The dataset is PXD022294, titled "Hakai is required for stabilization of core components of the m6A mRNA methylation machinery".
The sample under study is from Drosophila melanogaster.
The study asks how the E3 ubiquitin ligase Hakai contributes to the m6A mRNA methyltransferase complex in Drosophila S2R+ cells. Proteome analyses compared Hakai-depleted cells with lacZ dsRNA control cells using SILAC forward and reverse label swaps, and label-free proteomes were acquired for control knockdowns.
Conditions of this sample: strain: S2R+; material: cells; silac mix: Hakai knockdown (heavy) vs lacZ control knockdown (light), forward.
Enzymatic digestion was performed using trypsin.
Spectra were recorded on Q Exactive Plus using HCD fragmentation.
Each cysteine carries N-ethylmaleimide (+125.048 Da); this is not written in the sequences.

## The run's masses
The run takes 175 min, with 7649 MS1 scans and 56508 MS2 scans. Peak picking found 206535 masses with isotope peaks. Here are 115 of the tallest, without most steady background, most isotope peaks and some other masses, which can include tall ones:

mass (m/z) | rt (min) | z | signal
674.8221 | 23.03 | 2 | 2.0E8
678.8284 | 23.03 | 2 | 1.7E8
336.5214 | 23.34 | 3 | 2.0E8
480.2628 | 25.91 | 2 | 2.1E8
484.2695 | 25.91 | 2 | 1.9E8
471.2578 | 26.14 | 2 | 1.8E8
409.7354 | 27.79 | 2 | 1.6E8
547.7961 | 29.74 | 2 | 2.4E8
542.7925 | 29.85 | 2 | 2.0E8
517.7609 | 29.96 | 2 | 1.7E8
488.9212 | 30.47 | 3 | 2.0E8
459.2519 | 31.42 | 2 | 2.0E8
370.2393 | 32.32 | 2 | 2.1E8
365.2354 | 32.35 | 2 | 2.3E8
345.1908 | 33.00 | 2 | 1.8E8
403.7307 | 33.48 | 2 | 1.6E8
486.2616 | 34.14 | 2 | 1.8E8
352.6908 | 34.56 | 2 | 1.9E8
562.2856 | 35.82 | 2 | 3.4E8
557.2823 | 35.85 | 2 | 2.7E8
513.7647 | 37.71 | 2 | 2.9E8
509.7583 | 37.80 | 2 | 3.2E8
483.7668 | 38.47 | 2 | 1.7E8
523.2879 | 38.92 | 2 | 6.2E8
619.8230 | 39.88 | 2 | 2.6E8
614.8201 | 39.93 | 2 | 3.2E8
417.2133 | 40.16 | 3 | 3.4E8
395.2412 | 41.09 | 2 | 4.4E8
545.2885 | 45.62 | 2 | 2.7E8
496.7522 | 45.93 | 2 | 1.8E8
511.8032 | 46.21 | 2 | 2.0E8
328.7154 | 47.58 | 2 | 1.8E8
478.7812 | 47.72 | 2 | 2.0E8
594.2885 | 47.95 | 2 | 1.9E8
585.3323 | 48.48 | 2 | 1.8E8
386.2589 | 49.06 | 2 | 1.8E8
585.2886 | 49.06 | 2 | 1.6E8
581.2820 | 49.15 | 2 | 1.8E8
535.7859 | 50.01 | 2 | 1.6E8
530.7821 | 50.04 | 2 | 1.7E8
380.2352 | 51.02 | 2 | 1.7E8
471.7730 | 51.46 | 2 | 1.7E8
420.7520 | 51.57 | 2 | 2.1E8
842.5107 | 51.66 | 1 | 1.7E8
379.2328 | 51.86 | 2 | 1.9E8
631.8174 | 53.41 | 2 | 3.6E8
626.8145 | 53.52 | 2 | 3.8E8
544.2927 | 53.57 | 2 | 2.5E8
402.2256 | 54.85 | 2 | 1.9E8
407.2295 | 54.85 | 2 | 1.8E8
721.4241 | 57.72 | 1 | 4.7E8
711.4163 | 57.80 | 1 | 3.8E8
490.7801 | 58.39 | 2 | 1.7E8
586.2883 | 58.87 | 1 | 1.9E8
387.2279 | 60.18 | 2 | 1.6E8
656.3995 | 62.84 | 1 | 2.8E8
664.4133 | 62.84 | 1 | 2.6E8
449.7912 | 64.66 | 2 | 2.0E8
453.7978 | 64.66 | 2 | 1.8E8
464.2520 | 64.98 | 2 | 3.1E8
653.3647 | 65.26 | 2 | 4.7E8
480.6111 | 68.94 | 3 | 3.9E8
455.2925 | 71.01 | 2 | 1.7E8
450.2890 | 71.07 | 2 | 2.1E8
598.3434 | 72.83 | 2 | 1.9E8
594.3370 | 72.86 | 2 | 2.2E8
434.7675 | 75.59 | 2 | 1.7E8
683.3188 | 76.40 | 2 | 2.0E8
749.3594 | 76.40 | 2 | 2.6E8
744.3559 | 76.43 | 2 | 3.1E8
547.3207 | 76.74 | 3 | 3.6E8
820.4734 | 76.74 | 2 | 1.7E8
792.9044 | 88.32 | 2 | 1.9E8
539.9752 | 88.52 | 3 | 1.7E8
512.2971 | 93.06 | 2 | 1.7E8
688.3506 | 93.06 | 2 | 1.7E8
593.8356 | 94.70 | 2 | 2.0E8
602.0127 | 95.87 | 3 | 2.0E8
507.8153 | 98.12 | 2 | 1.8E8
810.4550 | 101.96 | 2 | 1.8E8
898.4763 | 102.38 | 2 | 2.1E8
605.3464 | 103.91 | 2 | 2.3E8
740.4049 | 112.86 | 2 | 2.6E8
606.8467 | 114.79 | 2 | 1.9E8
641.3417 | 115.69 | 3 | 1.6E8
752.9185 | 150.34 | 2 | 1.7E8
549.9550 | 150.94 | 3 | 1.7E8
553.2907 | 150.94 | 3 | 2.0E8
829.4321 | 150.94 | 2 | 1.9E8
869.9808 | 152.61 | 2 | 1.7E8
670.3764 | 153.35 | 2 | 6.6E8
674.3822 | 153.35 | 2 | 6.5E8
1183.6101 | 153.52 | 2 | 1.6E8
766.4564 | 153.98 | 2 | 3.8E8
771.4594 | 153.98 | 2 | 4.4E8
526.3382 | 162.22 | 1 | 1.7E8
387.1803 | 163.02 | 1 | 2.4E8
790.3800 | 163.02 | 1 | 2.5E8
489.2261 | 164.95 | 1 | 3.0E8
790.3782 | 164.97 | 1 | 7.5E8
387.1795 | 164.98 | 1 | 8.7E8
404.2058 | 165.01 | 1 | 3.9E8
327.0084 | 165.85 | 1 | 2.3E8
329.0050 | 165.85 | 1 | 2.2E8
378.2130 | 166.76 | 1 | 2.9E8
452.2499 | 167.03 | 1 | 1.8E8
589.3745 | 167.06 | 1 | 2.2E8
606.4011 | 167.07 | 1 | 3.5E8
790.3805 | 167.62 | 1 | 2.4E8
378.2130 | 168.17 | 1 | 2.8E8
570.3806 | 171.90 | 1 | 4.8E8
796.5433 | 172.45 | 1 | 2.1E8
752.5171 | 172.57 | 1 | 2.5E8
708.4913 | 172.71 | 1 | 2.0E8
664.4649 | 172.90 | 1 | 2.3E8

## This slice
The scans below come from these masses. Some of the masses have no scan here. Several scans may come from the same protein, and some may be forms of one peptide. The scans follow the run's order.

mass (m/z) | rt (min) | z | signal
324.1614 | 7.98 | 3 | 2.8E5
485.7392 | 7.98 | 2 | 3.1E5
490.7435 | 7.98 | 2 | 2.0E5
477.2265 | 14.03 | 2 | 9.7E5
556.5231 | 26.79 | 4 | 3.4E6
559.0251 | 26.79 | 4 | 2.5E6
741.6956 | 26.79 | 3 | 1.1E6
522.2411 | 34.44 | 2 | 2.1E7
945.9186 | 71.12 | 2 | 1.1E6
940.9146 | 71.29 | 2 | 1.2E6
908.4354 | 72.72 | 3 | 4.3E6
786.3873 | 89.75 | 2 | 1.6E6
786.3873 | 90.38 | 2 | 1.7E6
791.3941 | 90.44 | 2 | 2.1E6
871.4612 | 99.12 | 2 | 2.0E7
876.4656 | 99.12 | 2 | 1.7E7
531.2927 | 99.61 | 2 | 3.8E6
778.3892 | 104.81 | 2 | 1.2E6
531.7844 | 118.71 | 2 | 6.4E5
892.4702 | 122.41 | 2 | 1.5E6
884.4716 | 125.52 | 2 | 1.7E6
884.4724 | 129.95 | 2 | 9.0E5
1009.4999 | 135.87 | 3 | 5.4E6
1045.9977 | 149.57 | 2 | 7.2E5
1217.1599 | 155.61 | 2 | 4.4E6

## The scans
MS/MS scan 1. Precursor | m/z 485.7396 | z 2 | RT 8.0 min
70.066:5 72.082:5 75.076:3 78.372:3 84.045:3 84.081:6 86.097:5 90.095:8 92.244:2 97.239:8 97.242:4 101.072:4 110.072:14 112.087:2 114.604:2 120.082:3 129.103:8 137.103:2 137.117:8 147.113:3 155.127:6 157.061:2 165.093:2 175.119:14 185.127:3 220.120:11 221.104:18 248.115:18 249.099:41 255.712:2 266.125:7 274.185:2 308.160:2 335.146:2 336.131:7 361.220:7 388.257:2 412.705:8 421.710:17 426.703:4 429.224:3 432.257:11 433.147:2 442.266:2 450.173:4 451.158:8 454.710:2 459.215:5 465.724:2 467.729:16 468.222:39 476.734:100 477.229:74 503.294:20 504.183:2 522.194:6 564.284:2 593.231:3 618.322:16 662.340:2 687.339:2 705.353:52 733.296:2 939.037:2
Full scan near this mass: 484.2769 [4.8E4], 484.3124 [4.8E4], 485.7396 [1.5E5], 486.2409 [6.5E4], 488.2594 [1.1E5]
Assigned peaks: 72.082 (imm(V)), 84.045 (imm(Q-NH3)), 101.072 (a1), 110.072 (imm(H)), 112.087 (imm(R-NH3)), 175.119 (y1), 248.115 (b2-H2O), 249.099 (b2-NH3), 266.125 (b2), 274.185 (y2), 335.146 (b3-H2O), 336.131 (b3-NH3), 361.220 (y3), 412.705 (y8-H2O^2), 421.710 (y8^2), 432.257 (y4), 450.173 (b4-H2O), 451.158 (b4-NH3), 476.734 (parent-H2O^2), 477.229 (parent-NH3^2), 503.294 (y5), 522.194 (b5-NH3), 593.231 (b6-NH3), 618.322 (y6), 687.339 (y7-H2O), 705.353 (y7)
Sequence: QHSDAASVR, confident

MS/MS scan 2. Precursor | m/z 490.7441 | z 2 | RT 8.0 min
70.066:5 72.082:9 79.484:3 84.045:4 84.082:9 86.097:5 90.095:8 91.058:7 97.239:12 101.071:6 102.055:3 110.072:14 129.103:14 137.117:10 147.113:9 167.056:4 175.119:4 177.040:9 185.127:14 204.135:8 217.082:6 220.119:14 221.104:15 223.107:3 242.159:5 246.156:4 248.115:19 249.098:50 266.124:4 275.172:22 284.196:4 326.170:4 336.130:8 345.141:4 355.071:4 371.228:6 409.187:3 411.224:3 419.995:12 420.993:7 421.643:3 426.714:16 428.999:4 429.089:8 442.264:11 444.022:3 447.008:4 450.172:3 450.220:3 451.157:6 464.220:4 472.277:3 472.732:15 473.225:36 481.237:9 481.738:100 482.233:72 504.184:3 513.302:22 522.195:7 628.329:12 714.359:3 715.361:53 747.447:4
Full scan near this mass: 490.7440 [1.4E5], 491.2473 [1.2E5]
Against scan 1, the neutral mass is about 10.01 Da heavier. Recurring here: scan 1's b2. Shifted by that mass: that scan's y1 to 185.127, y2 to 284.196, y3 to 371.228, y4 to 442.264, y5 to 513.302.
Assigned peaks: 72.082 (imm(V)), 84.045 (imm(Q-NH3)), 101.071 (a1), 110.072 (imm(H)), 185.127 (y1), 248.115 (b2-H2O), 249.098 (b2-NH3), 266.124 (b2), 284.196 (y2), 336.130 (b3-NH3), 345.141 (int. SDAA), 371.228 (y3), 426.714 (y8^2), 442.264 (y4), 450.172 (b4-H2O), 451.157 (b4-NH3), 481.738 (parent-H2O^2), 482.233 (parent-NH3^2), 513.302 (y5), 522.195 (b5-NH3), 628.329 (y6), 715.361 (y7)
Sequence: QHSDAASVR(+10.01), confident

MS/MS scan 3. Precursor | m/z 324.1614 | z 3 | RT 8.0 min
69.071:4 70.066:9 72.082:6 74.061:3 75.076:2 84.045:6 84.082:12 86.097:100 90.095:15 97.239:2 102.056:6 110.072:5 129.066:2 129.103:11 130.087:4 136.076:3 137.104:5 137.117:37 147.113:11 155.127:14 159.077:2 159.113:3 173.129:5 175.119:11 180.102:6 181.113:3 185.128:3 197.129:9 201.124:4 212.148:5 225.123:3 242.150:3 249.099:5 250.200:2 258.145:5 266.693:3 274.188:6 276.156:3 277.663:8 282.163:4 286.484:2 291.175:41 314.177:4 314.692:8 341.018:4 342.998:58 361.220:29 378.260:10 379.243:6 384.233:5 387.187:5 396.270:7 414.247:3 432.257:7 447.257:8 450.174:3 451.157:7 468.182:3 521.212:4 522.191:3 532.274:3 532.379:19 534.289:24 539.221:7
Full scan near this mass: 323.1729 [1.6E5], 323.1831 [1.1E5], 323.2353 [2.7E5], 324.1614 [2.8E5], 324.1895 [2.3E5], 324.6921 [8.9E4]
The same neutral mass as scan 1, in a different charge state and at about the same time. Recurring here: that scan's y1, y2, y3 and y4.
Assigned peaks: 72.082 (imm(V)), 84.045 (imm(Q-NH3)), 110.072 (imm(H)), 175.119 (y1), 181.113 (y3^2), 249.099 (b2-NH3), 274.188 (y2), 361.220 (y3), 414.247 (y4-H2O), 432.257 (y4), 450.174 (b4-H2O), 451.157 (b4-NH3), 468.182 (b4), 521.212 (b5-H2O), 522.191 (b5-NH3), 539.221 (b5)
Sequence: QHSDAASVR, confident

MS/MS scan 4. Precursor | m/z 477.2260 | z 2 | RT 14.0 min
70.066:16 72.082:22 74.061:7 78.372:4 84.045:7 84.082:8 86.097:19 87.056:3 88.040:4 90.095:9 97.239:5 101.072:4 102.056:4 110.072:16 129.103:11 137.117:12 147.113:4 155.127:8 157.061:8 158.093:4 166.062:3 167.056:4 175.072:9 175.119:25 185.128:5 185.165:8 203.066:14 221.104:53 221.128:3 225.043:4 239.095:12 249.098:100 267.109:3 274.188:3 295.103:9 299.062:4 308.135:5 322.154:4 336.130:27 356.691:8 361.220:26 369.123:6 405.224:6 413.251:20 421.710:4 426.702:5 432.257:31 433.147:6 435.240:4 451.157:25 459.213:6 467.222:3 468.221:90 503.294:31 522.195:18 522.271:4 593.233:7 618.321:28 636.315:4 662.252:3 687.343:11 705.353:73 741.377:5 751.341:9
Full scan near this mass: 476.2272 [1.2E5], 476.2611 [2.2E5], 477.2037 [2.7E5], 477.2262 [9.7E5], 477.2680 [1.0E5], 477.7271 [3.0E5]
Compared with scan 3, the neutral mass is about 17.02 Da lighter. Shared peaks include that scan's y1, y2, y3 and y4. Moved by the same mass: that scan's b4 to 451.157, b5 to 522.195.
Assigned peaks: 72.082 (imm(V)), 84.045 (a1), 88.040 (imm(D)), 101.072 (imm(Q)), 110.072 (imm(H)), 158.093 (y1-NH3), 175.072 (int. SD-CO), 175.119 (y1), 203.066 (int. SD), 221.104 (a2), 249.098 (b2), 274.188 (y2), 308.135 (a3), 336.130 (b3), 361.220 (y3), 421.710 (y8^2), 432.257 (y4), 433.147 (b4-H2O), 451.157 (b4), 468.221 (parent-H2O^2), 503.294 (y5), 522.195 (b5), 593.233 (b6), 618.321 (y6), 662.252 (b7-H2O), 687.343 (y7-H2O), 705.353 (y7)
Sequence: (-17.03)-QHSDAASVR, confident

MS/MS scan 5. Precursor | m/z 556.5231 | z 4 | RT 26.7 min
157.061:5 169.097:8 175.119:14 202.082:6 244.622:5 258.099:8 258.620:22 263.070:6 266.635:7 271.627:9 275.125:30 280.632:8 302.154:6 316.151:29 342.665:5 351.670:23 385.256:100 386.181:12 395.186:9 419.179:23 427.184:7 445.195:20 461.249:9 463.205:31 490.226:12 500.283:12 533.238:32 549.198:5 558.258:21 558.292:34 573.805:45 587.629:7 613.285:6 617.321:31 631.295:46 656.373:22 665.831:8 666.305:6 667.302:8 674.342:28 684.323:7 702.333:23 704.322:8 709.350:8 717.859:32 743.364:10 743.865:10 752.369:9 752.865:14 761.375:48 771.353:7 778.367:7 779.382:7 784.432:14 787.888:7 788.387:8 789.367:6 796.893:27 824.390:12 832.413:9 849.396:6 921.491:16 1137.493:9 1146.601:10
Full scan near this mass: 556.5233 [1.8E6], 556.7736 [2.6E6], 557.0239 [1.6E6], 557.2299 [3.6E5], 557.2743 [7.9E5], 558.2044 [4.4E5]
Assigned peaks: 169.097 (int. PA), 175.119 (y1), 202.082 (int. SN), 271.627 (b5-H2O^2), 275.125 (b2), 280.632 (b5^2), 316.151 (b6^2), 342.665 (b7-H2O^2), 351.670 (b7^2), 385.256 (y3), 386.181 (b8-H2O^2), 395.186 (b8^2), 445.195 (b4-H2O), 461.249 (y8^2), 463.205 (b4), 500.283 (y4), 573.805 (y10^2), 587.629 (y17^3), 613.285 (b6-H2O), 617.321 (y11^2), 631.295 (b6), 656.373 (y6), 665.831 (y12-NH3^2), 674.342 (y12^2), 684.323 (b7-H2O), 702.333 (b7), 709.350 (y13-NH3^2), 717.859 (y13^2), 752.369 (y14-H2O^2), 752.865 (y14-NH3^2), 761.375 (y14^2), 771.353 (b8-H2O), 784.432 (y7), 787.888 (y15-H2O^2), 788.387 (y15-NH3^2), 789.367 (b8), 796.893 (y15^2), 832.413 (y16^2), 921.491 (y8), 1146.601 (y10)
Sequence: HHSTPAASSNSPQHQGVDPLR, confident

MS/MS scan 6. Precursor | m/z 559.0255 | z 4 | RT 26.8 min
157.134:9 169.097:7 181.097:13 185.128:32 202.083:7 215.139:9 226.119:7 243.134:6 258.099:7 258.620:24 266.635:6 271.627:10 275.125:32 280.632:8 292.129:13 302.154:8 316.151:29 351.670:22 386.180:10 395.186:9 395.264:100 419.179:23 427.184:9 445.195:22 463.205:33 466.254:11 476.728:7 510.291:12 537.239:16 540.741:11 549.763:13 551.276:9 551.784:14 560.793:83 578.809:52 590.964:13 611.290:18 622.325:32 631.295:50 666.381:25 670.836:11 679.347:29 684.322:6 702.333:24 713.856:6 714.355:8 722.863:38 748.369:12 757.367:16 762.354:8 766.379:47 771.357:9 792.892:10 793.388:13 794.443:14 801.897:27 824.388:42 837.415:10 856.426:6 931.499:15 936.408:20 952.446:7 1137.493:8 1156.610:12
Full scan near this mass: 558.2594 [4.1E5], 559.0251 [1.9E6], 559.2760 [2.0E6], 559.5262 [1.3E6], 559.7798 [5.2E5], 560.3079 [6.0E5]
Against scan 5, the neutral mass is about 10.01 Da heavier. Recurring here: that scan's b2, b4, b5^2, b6, b6^2, b7, b7^2 and b8^2. Shifted by that mass: scan 5's y1 to 185.128, y3 to 395.264, y4 to 510.291, y6 to 666.381, y7 to 794.443.
Assigned peaks: 169.097 (int. PA), 185.128 (y1), 202.083 (int. SN), 226.119 (int. PQ), 271.627 (b5-H2O^2), 275.125 (b2), 280.632 (b5^2), 316.151 (b6^2), 351.670 (b7^2), 386.180 (b8-H2O^2), 395.186 (b8^2), 395.264 (y3), 445.195 (b4-H2O), 463.205 (b4), 466.254 (y8^2), 510.291 (y4), 578.809 (y10^2), 590.964 (y17^3), 622.325 (y11^2), 631.295 (b6), 666.381 (y6), 670.836 (y12-NH3^2), 679.347 (y12^2), 684.322 (b7-H2O), 702.333 (b7), 713.856 (y13-H2O^2), 714.355 (y13-NH3^2), 722.863 (y13^2), 757.367 (y14-H2O^2), 766.379 (y14^2), 771.357 (b8-H2O), 792.892 (y15-H2O^2), 793.388 (y15-NH3^2), 794.443 (y7), 801.897 (y15^2), 837.415 (y16^2), 931.499 (y8), 1156.610 (y10)
Sequence: HHSTPAASSNSPQHQGVDPLR(+10.01), confident

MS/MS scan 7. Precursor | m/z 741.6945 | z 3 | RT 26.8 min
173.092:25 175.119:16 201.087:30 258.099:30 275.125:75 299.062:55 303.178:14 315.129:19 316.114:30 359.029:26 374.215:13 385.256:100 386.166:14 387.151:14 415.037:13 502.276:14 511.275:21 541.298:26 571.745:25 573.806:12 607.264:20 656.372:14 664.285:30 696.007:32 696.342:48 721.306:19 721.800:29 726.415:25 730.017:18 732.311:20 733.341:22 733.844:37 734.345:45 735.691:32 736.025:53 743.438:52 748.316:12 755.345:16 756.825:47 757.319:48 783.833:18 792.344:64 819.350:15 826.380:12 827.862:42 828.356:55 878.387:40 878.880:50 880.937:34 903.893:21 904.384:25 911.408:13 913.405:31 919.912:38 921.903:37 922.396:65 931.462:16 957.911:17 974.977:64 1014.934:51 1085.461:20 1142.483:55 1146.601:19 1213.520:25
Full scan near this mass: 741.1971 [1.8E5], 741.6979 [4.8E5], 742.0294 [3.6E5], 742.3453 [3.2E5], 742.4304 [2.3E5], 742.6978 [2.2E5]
Same neutral mass as scan 5, at another charge and at about the same time. Shared peaks include scan 5's b2, y1, y3, y6, y10 and y10^2.
Assigned peaks: 175.119 (y1), 275.125 (b2), 385.256 (y3), 386.166 (int. SNSP), 573.806 (y10^2), 656.372 (y6), 696.007 (y20^3), 696.342 (y20^3 13C), 735.691 (parent-H2O^3), 736.025 (parent-NH3^3), 880.937 (y17^2), 919.912 (b18^2), 931.462 (y18^2), 974.977 (y19^2), 1146.601 (y10)
Sequence: HHSTPAASSNSPQHQGVDPLR, probable

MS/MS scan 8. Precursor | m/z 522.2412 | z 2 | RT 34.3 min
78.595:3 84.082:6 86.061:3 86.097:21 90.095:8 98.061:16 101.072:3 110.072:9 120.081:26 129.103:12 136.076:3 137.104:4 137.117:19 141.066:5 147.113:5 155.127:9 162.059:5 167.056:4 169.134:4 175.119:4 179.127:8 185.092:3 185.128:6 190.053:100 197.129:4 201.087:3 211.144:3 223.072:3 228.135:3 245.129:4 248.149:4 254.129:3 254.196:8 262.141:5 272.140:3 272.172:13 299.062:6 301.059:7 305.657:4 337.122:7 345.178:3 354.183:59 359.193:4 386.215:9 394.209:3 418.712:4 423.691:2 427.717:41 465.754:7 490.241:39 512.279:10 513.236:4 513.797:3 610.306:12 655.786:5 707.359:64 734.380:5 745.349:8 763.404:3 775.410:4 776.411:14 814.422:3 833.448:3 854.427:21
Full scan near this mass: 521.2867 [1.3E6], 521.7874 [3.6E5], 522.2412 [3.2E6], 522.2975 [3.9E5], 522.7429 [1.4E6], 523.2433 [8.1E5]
Assigned peaks: 110.072 (imm(H)), 120.081 (imm(F)), 162.059 (a1), 175.119 (y1), 185.092 (int. PS), 190.053 (b1), 245.129 (int. FP), 262.141 (y4^2), 272.172 (y2), 305.657 (y5^2), 337.122 (b2), 345.178 (y6-H2O^2), 354.183 (y6^2), 386.215 (y3), 418.712 (y7-H2O^2), 427.717 (y7^2), 490.241 (parent-CH4SO^2), 513.236 (parent-H2O^2), 610.306 (y5), 707.359 (y6), 854.427 (y7)
Sequence: (+42.01)-M(+15.99)FPSHNPR, confident

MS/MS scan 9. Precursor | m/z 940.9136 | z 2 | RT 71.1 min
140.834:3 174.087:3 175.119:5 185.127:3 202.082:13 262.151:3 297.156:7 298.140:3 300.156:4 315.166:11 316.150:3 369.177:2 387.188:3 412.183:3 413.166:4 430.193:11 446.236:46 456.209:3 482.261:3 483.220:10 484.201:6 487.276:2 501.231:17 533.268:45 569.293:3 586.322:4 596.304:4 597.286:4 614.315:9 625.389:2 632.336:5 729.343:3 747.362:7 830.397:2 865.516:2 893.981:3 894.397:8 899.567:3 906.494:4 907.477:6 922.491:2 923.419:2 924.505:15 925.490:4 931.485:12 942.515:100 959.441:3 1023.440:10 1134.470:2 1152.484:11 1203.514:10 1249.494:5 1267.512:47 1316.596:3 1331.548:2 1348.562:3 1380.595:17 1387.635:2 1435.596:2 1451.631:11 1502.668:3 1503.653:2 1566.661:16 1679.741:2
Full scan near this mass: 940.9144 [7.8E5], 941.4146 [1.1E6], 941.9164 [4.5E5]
Assigned peaks: 174.087 (a2), 175.119 (y1), 185.127 (int. AI), 202.082 (b2), 262.151 (y2), 297.156 (b3-H2O), 298.140 (b3-NH3), 300.156 (int. LDA), 315.166 (b3), 316.150 (int. SLD), 387.188 (int. SLDA), 412.183 (b4-H2O), 413.166 (b4-NH3), 430.193 (b4), 446.236 (y4), 483.220 (b5-H2O), 484.201 (b5-NH3), 501.231 (b5), 533.268 (y5), 586.322 (a6), 596.304 (b6-H2O), 597.286 (b6-NH3), 614.315 (b6), 632.336 (y6), 729.343 (b7), 747.362 (y7), 830.397 (y8-CH4SO), 894.397 (y8), 959.441 (y9-CH4SO), 1023.440 (y9), 1134.470 (b10), 1152.484 (y10), 1203.514 (y11-CH4SO), 1249.494 (b11), 1267.512 (y11), 1316.596 (y12-CH4SO), 1348.562 (b12), 1380.595 (y12), 1387.635 (y13-CH4SO), 1435.596 (b13), 1451.631 (y13), 1502.668 (y14-CH4SO), 1566.661 (y14), 1679.741 (y15)
Sequence: NSLDAIDEEM(+15.99)DVSPSSR, confident

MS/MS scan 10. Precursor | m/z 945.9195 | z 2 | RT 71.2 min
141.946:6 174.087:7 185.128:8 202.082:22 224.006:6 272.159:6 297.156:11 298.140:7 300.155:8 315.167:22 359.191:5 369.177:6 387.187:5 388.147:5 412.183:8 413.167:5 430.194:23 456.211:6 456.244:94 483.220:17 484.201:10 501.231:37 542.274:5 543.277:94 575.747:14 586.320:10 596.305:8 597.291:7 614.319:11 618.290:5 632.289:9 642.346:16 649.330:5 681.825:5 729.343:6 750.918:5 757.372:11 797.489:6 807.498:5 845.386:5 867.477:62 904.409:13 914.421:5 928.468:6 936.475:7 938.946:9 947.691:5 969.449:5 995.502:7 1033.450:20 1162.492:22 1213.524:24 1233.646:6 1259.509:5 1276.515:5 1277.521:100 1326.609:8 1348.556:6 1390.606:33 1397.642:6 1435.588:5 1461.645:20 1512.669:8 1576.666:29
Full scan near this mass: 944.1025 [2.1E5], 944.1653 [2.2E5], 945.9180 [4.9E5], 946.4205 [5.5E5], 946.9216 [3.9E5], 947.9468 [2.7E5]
Compared with scan 9, this peptide measures about 10.01 Da heavier. Shared peaks include scan 9's b2, b3, b4, b5, b6, b7, b12 and b13. Shifted by that mass: that scan's y1 to 185.128, y2 to 272.159, y4 to 456.244, y5 to 543.277, y6 to 642.346.
Assigned peaks: 174.087 (a2), 185.128 (y1), 202.082 (b2), 272.159 (y2), 297.156 (b3-H2O), 298.140 (b3-NH3), 300.155 (int. LDA), 315.167 (b3), 359.191 (y3), 387.187 (int. SLDA), 412.183 (b4-H2O), 413.167 (b4-NH3), 430.194 (b4), 456.244 (y4), 483.220 (b5-H2O), 484.201 (b5-NH3), 501.231 (b5), 543.277 (y5), 586.320 (a6), 596.305 (b6-H2O), 597.291 (b6-NH3), 614.319 (b6), 642.346 (y6), 729.343 (b7), 757.372 (y7), 845.386 (y15^2), 904.409 (y8), 969.449 (y9-CH4SO), 1033.450 (y9), 1162.492 (y10), 1213.524 (y11-CH4SO), 1259.509 (y11-H2O), 1277.521 (y11), 1326.609 (y12-CH4SO), 1348.556 (b12), 1390.606 (y12), 1397.642 (y13-CH4SO), 1435.588 (b13), 1461.645 (y13), 1512.669 (y14-CH4SO), 1576.666 (y14)
Sequence: NSLDAIDEEM(+15.99)DVSPSSR(+10.01), confident

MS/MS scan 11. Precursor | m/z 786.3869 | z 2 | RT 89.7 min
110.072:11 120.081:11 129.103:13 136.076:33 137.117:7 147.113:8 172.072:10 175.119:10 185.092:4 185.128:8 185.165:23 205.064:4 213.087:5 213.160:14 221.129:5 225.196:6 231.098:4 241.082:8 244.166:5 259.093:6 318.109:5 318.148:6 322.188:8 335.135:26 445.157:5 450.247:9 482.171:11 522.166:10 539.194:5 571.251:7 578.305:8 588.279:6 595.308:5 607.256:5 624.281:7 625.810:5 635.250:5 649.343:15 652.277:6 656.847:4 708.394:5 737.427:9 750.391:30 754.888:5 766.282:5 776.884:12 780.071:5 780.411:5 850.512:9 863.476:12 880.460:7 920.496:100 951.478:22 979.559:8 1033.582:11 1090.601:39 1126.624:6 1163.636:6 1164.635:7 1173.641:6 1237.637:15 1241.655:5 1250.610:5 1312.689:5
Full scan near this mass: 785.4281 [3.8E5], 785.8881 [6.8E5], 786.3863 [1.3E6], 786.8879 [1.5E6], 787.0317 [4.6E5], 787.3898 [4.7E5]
Assigned peaks: 120.081 (imm(F)), 136.076 (imm(Y)), 172.072 (b2), 175.119 (y1), 205.064 (int. M(+15.99)G), 318.109 (b3-NH3), 318.148 (int. M(+15.99)GI), 322.188 (y2), 335.135 (b3), 450.247 (y3), 482.171 (b4), 522.166 (b5-NH3), 539.194 (b5), 578.305 (y4), 588.279 (b6-CH4SO), 624.281 (a6), 635.250 (b6-NH3), 649.343 (y5), 652.277 (b6), 750.391 (y6), 863.476 (y7), 920.496 (y8), 1033.582 (y9), 1090.601 (y10), 1173.641 (y11-CH4SO), 1237.637 (y11)
Sequence: NGYM(+15.99)GIGLTAQQFR, confident

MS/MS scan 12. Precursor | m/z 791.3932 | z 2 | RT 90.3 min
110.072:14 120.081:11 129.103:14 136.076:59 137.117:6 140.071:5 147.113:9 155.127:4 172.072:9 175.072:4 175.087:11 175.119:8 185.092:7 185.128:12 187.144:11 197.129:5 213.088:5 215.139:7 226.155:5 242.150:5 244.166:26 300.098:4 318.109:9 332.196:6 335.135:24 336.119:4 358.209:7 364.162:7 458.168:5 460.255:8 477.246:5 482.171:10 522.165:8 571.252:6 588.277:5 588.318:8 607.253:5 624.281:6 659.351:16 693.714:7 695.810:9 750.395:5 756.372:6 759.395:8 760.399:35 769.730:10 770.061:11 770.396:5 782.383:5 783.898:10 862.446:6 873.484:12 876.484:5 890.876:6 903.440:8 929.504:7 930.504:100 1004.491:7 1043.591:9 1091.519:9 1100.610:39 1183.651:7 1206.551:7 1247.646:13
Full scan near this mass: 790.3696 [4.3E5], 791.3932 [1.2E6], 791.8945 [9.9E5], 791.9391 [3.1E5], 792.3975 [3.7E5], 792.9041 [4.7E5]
Against scan 11, this peptide measures about 10.01 Da heavier. Shared peaks include scan 11's b2, b3 and b4. Moved by the same mass: scan 11's y1 to 185.128, y2 to 332.196, y3 to 460.255, y4 to 588.318, y5 to 659.351.
Assigned peaks: 120.081 (imm(F)), 136.076 (imm(Y)), 172.072 (b2), 185.128 (y1), 187.144 (int. LT-CO), 197.129 (int. LT-H2O), 215.139 (int. LT), 318.109 (b3-NH3), 332.196 (y2), 335.135 (b3), 460.255 (y3), 482.171 (b4), 522.165 (b5-NH3), 588.277 (b6-CH4SO), 588.318 (y4), 659.351 (y5), 759.395 (parent-CH4SO^2), 760.399 (y6), 782.383 (parent-H2O^2), 873.484 (y7), 930.504 (y8), 1043.591 (y9), 1100.610 (y10), 1183.651 (y11-CH4SO), 1247.646 (y11)
Sequence: NGYM(+15.99)GIGLTAQQFR(+10.01), confident

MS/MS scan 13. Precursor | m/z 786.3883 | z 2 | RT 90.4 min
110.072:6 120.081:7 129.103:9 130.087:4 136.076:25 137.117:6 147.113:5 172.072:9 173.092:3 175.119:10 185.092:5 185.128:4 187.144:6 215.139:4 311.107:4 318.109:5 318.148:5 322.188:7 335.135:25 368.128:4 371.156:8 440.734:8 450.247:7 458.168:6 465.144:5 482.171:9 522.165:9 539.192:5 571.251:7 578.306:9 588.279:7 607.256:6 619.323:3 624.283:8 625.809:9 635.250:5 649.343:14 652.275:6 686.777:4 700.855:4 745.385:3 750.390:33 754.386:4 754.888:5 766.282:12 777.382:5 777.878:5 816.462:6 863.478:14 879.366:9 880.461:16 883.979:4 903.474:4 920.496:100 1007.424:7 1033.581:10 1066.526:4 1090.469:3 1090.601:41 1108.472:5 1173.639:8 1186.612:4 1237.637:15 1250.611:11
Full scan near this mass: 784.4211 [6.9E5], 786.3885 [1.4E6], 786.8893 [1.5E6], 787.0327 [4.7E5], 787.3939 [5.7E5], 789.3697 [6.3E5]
The same precursor as scan 11. Shared peaks include that scan's y4, y5, y6, y7, y8, y9, y10 and y11.
Assigned peaks: 120.081 (imm(F)), 136.076 (imm(Y)), 172.072 (b2), 173.092 (int. TA), 175.119 (y1), 187.144 (int. LT-CO), 215.139 (int. LT), 311.107 (int. YM(+15.99)), 318.109 (b3-NH3), 318.148 (int. M(+15.99)GI), 322.188 (y2), 335.135 (b3), 368.128 (int. GYM(+15.99)), 450.247 (y3), 465.144 (b4-NH3), 482.171 (b4), 522.165 (b5-NH3), 539.192 (b5), 578.306 (y4), 588.279 (b6-CH4SO), 619.323 (y11^2), 624.283 (a6), 635.250 (b6-NH3), 649.343 (y5), 652.275 (b6), 700.855 (y12^2), 750.390 (y6), 754.386 (parent-CH4SO^2), 754.888 (parent-CH4SO^2 13C), 777.382 (parent-H2O^2), 777.878 (parent-NH3^2), 863.478 (y7), 903.474 (y8-NH3), 920.496 (y8), 1033.581 (y9), 1090.601 (y10), 1173.639 (y11-CH4SO), 1237.637 (y11)
Sequence: NGYM(+15.99)GIGLTAQQFR, confident

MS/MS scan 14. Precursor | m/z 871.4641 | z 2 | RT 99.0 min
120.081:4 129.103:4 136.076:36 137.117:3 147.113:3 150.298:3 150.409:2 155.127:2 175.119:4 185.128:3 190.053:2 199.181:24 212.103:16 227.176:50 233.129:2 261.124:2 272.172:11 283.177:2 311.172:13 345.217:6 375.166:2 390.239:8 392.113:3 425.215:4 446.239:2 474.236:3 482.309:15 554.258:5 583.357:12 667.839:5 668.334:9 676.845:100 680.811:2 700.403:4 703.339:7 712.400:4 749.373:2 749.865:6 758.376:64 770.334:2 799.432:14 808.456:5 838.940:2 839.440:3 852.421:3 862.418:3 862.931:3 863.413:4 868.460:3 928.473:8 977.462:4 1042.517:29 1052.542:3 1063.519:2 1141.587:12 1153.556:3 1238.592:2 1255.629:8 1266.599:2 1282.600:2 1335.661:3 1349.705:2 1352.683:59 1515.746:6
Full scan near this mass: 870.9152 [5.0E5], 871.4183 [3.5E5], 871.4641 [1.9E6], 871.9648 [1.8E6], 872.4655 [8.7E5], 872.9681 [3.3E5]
Assigned peaks: 136.076 (imm(Y)), 175.119 (y1), 199.181 (a2), 212.103 (int. PN), 227.176 (b2), 233.129 (int. YP-CO), 261.124 (int. YP), 272.172 (y2), 311.172 (int. PNV), 375.166 (int. YPN), 390.239 (b3), 425.215 (int. PNVN), 474.236 (int. YPNV), 482.309 (y4), 554.258 (int. PNVNE), 583.357 (y5), 667.839 (y12-H2O^2), 668.334 (y12-NH3^2), 676.845 (y12^2), 700.403 (b6), 712.400 (y6), 749.373 (y13-H2O^2), 749.865 (y13-NH3^2), 758.376 (y13^2), 799.432 (y7), 928.473 (y8), 1042.517 (y9), 1141.587 (y10), 1238.592 (y11-NH3), 1255.629 (y11), 1335.661 (y12-NH3), 1352.683 (y12), 1515.746 (y13)
Sequence: LLYPNVNESETPLPR, confident

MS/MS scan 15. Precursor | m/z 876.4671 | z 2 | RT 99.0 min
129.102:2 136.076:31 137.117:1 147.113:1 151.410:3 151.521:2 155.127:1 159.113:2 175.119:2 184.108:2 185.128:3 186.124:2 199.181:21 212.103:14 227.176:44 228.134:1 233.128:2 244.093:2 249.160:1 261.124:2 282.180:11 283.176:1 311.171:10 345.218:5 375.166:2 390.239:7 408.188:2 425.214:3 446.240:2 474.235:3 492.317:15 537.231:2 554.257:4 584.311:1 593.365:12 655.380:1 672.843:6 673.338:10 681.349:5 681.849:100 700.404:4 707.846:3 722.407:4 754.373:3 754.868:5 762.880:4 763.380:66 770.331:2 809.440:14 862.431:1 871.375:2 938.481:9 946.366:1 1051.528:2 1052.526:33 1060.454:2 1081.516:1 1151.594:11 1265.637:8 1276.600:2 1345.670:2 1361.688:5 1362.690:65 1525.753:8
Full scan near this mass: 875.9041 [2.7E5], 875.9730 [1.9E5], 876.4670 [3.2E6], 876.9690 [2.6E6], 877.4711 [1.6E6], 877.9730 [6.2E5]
Against scan 14, this peptide measures about 10.01 Da heavier. The peaks in common include that scan's b2, b3 and b6. Shifted by that mass: that scan's y1 to 185.128, y2 to 282.180, y4 to 492.317, y5 to 593.365, y6 to 722.407.
Assigned peaks: 136.076 (imm(Y)), 184.108 (int. PN-CO), 185.128 (y1), 199.181 (a2), 212.103 (int. PN), 227.176 (b2), 233.128 (int. YP-CO), 244.093 (int. NE), 261.124 (int. YP), 282.180 (y2), 311.171 (int. PNV), 375.166 (int. YPN), 390.239 (b3), 425.214 (int. PNVN), 474.235 (int. YPNV), 492.317 (y4), 554.257 (int. PNVNE), 584.311 (b5-NH3), 593.365 (y5), 672.843 (y12-H2O^2), 673.338 (y12-NH3^2), 681.849 (y12^2), 700.404 (b6), 722.407 (y6), 754.373 (y13-H2O^2), 754.868 (y13-NH3^2), 763.380 (y13^2), 809.440 (y7), 938.481 (y8), 1052.526 (y9), 1151.594 (y10), 1265.637 (y11), 1345.670 (y12-NH3), 1362.690 (y12), 1525.753 (y13)
Sequence: LLYPNVNESETPLPR(+10.01), confident

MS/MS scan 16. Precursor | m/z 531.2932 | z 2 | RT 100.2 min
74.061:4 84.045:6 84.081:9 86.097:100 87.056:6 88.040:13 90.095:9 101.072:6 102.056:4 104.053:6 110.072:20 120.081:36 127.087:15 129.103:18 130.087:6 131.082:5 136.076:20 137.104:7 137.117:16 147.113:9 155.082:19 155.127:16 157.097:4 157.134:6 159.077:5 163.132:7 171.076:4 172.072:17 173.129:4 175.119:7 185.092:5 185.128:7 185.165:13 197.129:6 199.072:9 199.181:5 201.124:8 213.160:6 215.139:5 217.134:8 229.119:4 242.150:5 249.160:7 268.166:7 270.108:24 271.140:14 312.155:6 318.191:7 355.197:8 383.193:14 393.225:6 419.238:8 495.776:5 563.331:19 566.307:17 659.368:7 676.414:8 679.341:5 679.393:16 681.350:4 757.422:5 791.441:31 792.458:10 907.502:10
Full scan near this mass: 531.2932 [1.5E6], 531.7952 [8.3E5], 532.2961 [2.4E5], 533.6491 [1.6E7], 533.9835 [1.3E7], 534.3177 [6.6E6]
Assigned peaks: 86.097 (imm(L/I)), 87.056 (a1), 88.040 (imm(D)), 120.081 (imm(F)), 172.072 (b2), 175.119 (y1), 242.150 (int. GIA), 271.140 (b3), 393.225 (y3), 563.331 (y5), 676.414 (y6), 791.441 (y7)
Sequence: NGVDLGIAFR, confident

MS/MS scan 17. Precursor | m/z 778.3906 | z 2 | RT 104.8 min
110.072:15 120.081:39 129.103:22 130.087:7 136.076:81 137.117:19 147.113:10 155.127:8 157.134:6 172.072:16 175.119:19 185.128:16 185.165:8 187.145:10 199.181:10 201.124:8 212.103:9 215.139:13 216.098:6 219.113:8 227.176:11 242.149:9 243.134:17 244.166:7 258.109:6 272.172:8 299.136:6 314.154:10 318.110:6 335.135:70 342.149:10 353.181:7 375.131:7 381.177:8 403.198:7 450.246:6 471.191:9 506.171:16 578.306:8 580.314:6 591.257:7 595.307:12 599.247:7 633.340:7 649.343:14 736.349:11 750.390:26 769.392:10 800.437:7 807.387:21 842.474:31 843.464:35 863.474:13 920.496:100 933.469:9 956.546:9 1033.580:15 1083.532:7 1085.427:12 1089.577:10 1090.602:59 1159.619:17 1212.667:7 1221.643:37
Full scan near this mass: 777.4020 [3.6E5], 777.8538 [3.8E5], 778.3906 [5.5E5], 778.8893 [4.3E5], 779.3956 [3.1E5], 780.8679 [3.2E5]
Compared with scan 11, this peptide measures about 15.99 Da lighter. Recurring here: that scan's y3, y4, y5, y6, y7, y8, y9 and y10. Shifted by that mass: that scan's y11 to 1221.643.
Assigned peaks: 120.081 (imm(F)), 136.076 (imm(Y)), 172.072 (b2), 175.119 (y1), 187.145 (int. LT-CO), 215.139 (int. LT), 318.110 (b3-NH3), 335.135 (b3), 450.246 (y3), 506.171 (b5-NH3), 578.306 (y4), 649.343 (y5), 750.390 (y6), 863.474 (y7), 920.496 (y8), 1033.580 (y9), 1090.602 (y10), 1221.643 (y11)
Sequence: NGYMGIGLTAQQFR, confident

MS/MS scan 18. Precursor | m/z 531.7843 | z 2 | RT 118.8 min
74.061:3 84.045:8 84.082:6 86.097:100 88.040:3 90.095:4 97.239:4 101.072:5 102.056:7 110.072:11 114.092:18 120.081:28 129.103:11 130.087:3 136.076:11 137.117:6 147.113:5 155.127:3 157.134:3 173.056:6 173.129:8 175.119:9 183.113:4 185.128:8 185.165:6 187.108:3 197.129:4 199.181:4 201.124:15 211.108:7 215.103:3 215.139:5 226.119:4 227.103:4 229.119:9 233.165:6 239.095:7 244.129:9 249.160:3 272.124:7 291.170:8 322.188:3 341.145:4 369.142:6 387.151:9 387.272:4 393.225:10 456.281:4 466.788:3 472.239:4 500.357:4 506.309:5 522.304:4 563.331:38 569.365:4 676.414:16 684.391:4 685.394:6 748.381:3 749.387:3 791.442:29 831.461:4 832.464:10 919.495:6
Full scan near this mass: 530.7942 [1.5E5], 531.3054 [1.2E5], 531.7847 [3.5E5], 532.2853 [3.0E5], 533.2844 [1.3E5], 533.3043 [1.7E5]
Compared with scan 16, this peptide measures about 0.98 Da heavier. Recurring here: that scan's y1, y3, y5, y6 and y7. Moved by the same mass: scan 16's b2 to 173.056, b3 to 272.124.
Assigned peaks: 86.097 (imm(L/I)), 88.040 (a1), 120.081 (imm(F)), 157.134 (int. IA-CO), 173.056 (b2), 175.119 (y1), 185.128 (int. IA), 187.108 (int. VD-CO), 201.124 (int. DL-CO), 215.103 (int. VD), 229.119 (int. DL), 244.129 (a3), 272.124 (b3), 322.188 (y2), 369.142 (b4-H2O), 387.151 (b4), 393.225 (y3), 506.309 (y4), 563.331 (y5), 676.414 (y6), 791.442 (y7)
Sequence: N(+0.98)GVDLGIAFR, confident

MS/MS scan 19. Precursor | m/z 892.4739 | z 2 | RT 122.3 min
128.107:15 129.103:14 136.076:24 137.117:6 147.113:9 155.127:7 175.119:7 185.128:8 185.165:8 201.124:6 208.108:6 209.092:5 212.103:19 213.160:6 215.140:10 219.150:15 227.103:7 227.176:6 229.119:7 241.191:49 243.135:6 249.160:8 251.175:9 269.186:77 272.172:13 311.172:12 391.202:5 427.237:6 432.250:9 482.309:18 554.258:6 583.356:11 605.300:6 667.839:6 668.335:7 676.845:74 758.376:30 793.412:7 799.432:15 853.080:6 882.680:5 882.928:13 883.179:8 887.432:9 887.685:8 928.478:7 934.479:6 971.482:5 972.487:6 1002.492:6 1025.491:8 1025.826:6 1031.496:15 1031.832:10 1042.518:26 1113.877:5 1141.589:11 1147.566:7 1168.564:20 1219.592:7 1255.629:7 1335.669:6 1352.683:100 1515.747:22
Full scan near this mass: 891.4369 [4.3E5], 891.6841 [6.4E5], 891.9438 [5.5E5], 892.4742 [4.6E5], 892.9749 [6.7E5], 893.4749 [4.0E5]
Compared with scan 14, the neutral mass is about 42.02 Da heavier. The peaks in common include that scan's y8, y9, y10, y11, y12, y12^2, y13 and y13^2. Shifted by that mass: scan 14's b3 to 432.250.
Assigned peaks: 128.107 (a1), 136.076 (imm(Y)), 175.119 (y1), 212.103 (int. PN), 241.191 (a2), 251.175 (b2-H2O), 269.186 (b2), 272.172 (y2), 311.172 (int. PNV), 432.250 (b3), 482.309 (y4), 554.258 (int. PNVNE), 583.356 (y5), 667.839 (y12-H2O^2), 668.335 (y12-NH3^2), 676.845 (y12^2), 758.376 (y13^2), 799.432 (y7), 928.478 (y8), 1025.491 (y9-NH3), 1042.518 (y9), 1141.589 (y10), 1255.629 (y11), 1352.683 (y12), 1515.747 (y13)
Sequence: (+42.01)-LLYPNVNESETPLPR, likely

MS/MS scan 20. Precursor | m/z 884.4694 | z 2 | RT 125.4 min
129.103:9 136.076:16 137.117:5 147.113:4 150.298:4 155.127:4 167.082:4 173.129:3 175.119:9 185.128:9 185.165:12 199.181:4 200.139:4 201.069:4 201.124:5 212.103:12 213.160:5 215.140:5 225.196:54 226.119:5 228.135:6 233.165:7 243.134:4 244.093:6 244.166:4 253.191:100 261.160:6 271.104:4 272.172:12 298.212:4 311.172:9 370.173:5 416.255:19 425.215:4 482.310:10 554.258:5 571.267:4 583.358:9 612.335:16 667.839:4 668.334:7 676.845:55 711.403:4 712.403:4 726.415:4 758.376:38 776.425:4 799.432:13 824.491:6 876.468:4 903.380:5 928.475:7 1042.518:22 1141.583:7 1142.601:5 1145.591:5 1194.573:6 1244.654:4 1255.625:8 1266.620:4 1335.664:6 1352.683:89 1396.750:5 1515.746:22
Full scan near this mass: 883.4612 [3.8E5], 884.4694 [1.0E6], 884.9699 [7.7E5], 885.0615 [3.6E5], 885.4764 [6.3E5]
Against scan 14, the neutral mass is about 26.01 Da heavier. The peaks in common include scan 14's y8, y9, y10, y11, y12, y12^2, y13 and y13^2. Shifted by that mass: that scan's b2 to 253.191, b3 to 416.255, b6 to 726.415.
Assigned peaks: 136.076 (imm(Y)), 175.119 (y1), 212.103 (int. PN), 225.196 (a2), 244.093 (int. NE), 253.191 (b2), 272.172 (y2), 311.172 (int. PNV), 416.255 (b3), 425.215 (int. PNVN), 482.310 (y4), 554.258 (int. PNVNE), 583.358 (y5), 667.839 (y12-H2O^2), 668.334 (y12-NH3^2), 676.845 (y12^2), 712.403 (y6), 726.415 (b6), 758.376 (y13^2), 799.432 (y7), 928.475 (y8), 1042.518 (y9), 1141.583 (y10), 1255.625 (y11), 1335.664 (y12-NH3), 1352.683 (y12), 1515.746 (y13)
Sequence: (+26.02)-LLYPNVNESETPLPR, likely

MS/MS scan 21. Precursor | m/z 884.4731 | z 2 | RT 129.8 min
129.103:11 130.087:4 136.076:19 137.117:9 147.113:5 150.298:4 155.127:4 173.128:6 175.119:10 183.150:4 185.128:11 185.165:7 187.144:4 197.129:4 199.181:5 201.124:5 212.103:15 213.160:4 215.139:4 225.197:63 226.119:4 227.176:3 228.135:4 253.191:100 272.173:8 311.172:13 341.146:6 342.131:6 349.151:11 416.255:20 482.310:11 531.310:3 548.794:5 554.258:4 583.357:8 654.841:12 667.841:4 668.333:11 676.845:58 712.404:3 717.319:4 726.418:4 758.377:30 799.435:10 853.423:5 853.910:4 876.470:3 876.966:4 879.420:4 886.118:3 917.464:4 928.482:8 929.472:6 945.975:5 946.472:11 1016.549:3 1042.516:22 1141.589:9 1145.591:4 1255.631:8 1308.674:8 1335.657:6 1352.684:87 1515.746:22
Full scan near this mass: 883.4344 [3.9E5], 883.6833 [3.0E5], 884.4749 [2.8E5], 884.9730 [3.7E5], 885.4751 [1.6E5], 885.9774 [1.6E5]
Against scan 14, this peptide measures about 26.02 Da heavier. Recurring here: that scan's y8, y9, y10, y11, y12, y12^2, y13 and y13^2. Moved by the same mass: scan 14's b2 to 253.191, b3 to 416.255, b6 to 726.418.
Assigned peaks: 136.076 (imm(Y)), 175.119 (y1), 212.103 (int. PN), 225.197 (a2), 253.191 (b2), 272.173 (y2), 311.172 (int. PNV), 416.255 (b3), 482.310 (y4), 554.258 (int. PNVNE), 583.357 (y5), 667.841 (y12-H2O^2), 668.333 (y12-NH3^2), 676.845 (y12^2), 712.404 (y6), 726.418 (b6), 758.377 (y13^2), 799.435 (y7), 928.482 (y8), 1042.516 (y9), 1141.589 (y10), 1255.631 (y11), 1335.657 (y12-NH3), 1352.684 (y12), 1515.746 (y13)
Sequence: (+26.02)-LLYPNVNESETPLPR, probable

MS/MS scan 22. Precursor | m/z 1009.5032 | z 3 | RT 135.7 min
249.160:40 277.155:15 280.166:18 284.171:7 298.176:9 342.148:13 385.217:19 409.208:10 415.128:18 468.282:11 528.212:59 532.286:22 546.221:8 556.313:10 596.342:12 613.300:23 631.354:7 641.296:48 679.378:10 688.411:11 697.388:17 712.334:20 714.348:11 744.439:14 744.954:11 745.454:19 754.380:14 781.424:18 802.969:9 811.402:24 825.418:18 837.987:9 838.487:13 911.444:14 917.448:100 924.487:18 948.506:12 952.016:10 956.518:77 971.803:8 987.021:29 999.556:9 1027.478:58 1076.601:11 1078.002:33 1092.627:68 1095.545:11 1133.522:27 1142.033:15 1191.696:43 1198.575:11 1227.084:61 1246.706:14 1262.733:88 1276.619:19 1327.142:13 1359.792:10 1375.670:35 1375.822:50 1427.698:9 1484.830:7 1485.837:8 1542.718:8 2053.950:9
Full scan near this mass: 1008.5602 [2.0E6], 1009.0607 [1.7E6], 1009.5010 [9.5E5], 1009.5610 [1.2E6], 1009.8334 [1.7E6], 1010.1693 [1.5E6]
Assigned peaks: 249.160 (a2), 277.155 (b2), 280.166 (int. PTV-H2O), 298.176 (int. PTV), 409.208 (y3), 468.282 (int. PTVGL), 556.313 (b5-H2O), 596.342 (int. PTVGLQ), 613.300 (y10-NH3^2), 714.348 (y12^2), 781.424 (y6), 917.448 (y25^3), 971.803 (y26^3), 1027.478 (y18^2), 1078.002 (y19^2), 1095.545 (y9), 1133.522 (y20-NH3^2), 1142.033 (y20^2), 1198.575 (y21^2), 1227.084 (y22^2), 1276.619 (y23^2), 1327.142 (y24^2), 1375.670 (y25^2), 1427.698 (y12), 1542.718 (y13), 2053.950 (y18)
Sequence: LYPTVGLQTPGEEVDANFGQEPFKFDK, confident

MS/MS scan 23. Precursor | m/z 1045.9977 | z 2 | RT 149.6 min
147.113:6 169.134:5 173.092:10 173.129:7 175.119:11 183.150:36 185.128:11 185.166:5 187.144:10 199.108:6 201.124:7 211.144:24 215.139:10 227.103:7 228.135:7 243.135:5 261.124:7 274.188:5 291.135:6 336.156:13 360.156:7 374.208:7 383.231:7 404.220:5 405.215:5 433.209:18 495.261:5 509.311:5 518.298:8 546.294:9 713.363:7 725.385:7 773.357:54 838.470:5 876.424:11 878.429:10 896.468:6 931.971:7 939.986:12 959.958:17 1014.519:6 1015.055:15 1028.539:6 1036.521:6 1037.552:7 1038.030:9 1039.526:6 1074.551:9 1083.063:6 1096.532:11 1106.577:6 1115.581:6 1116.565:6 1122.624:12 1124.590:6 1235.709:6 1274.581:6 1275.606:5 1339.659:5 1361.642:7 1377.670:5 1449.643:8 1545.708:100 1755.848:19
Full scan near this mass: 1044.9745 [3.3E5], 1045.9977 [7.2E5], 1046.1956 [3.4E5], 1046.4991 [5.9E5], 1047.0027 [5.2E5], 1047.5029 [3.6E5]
Assigned peaks: 173.092 (b2), 175.119 (y1), 183.150 (int. PI-CO), 211.144 (int. PI), 261.124 (int. YP), 274.188 (y2), 336.156 (b3), 374.208 (int. YPI), 405.215 (a4), 433.209 (b4), 518.298 (a5), 546.294 (b5), 713.363 (y5), 773.357 (y12^2), 876.424 (y6), 878.429 (y14^2), 959.958 (y15^2), 1274.581 (y9), 1545.708 (y12), 1755.848 (y14)
Sequence: TAYPIPSSCGLYYFEVR, confident

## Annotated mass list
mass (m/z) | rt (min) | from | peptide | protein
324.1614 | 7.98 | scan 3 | QHSDAASVR | RanBPM
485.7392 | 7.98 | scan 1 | QHSDAASVR | RanBPM
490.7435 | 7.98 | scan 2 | QHSDAASVR(+10.01) | RanBPM
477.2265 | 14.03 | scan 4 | (-17.03)-QHSDAASVR | RanBPM
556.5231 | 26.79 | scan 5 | HHSTPAASSNSPQHQGVDPLR | RanBPM
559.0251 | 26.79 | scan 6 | HHSTPAASSNSPQHQGVDPLR(+10.01) | RanBPM
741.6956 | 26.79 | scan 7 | HHSTPAASSNSPQHQGVDPLR | RanBPM
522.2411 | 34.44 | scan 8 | (+42.01)-M(+15.99)FPSHNPR | RanBPM
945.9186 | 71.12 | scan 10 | NSLDAIDEEM(+15.99)DVSPSSR(+10.01) | a variant or close relative of RanBPM
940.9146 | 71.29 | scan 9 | NSLDAIDEEM(+15.99)DVSPSSR | a variant or close relative of RanBPM
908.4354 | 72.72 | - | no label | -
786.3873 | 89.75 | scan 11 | NGYM(+15.99)GIGLTAQQFR | RanBPM
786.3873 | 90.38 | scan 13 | NGYM(+15.99)GIGLTAQQFR | RanBPM
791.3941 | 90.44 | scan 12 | NGYM(+15.99)GIGLTAQQFR(+10.01) | RanBPM
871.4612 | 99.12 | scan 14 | LLYPNVNESETPLPR | RanBPM
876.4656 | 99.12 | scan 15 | LLYPNVNESETPLPR(+10.01) | RanBPM
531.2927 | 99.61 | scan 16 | NGVDLGIAFR | RanBPM
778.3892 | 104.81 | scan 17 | NGYMGIGLTAQQFR | RanBPM
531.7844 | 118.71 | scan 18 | N(+0.98)GVDLGIAFR | RanBPM
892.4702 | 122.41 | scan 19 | (+42.01)-LLYPNVNESETPLPR (uncertain) | RanBPM, if the peptide is right
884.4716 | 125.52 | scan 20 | (+26.02)-LLYPNVNESETPLPR (uncertain) | RanBPM, if the peptide is right
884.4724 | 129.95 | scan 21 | (+26.02)-LLYPNVNESETPLPR | RanBPM
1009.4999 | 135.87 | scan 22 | LYPTVGLQTPGEEVDANFGQEPFKFDK | RanBPM
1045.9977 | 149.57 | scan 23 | TAYPIPSSCGLYYFEVR | RanBPM
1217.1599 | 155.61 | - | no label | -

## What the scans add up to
- Scans 1, 2, 3, 4, 5, 6, 7, 8, 9, 10, 11, 12, 13, 14, 15, 16, 17, 18, 21, 22 and 23: 9 peptides of Ran-binding proteins 9/10 homolog (RanBPM, Q4Z8K6) or of its close relatives. Scans 19 and 20 may belong here too.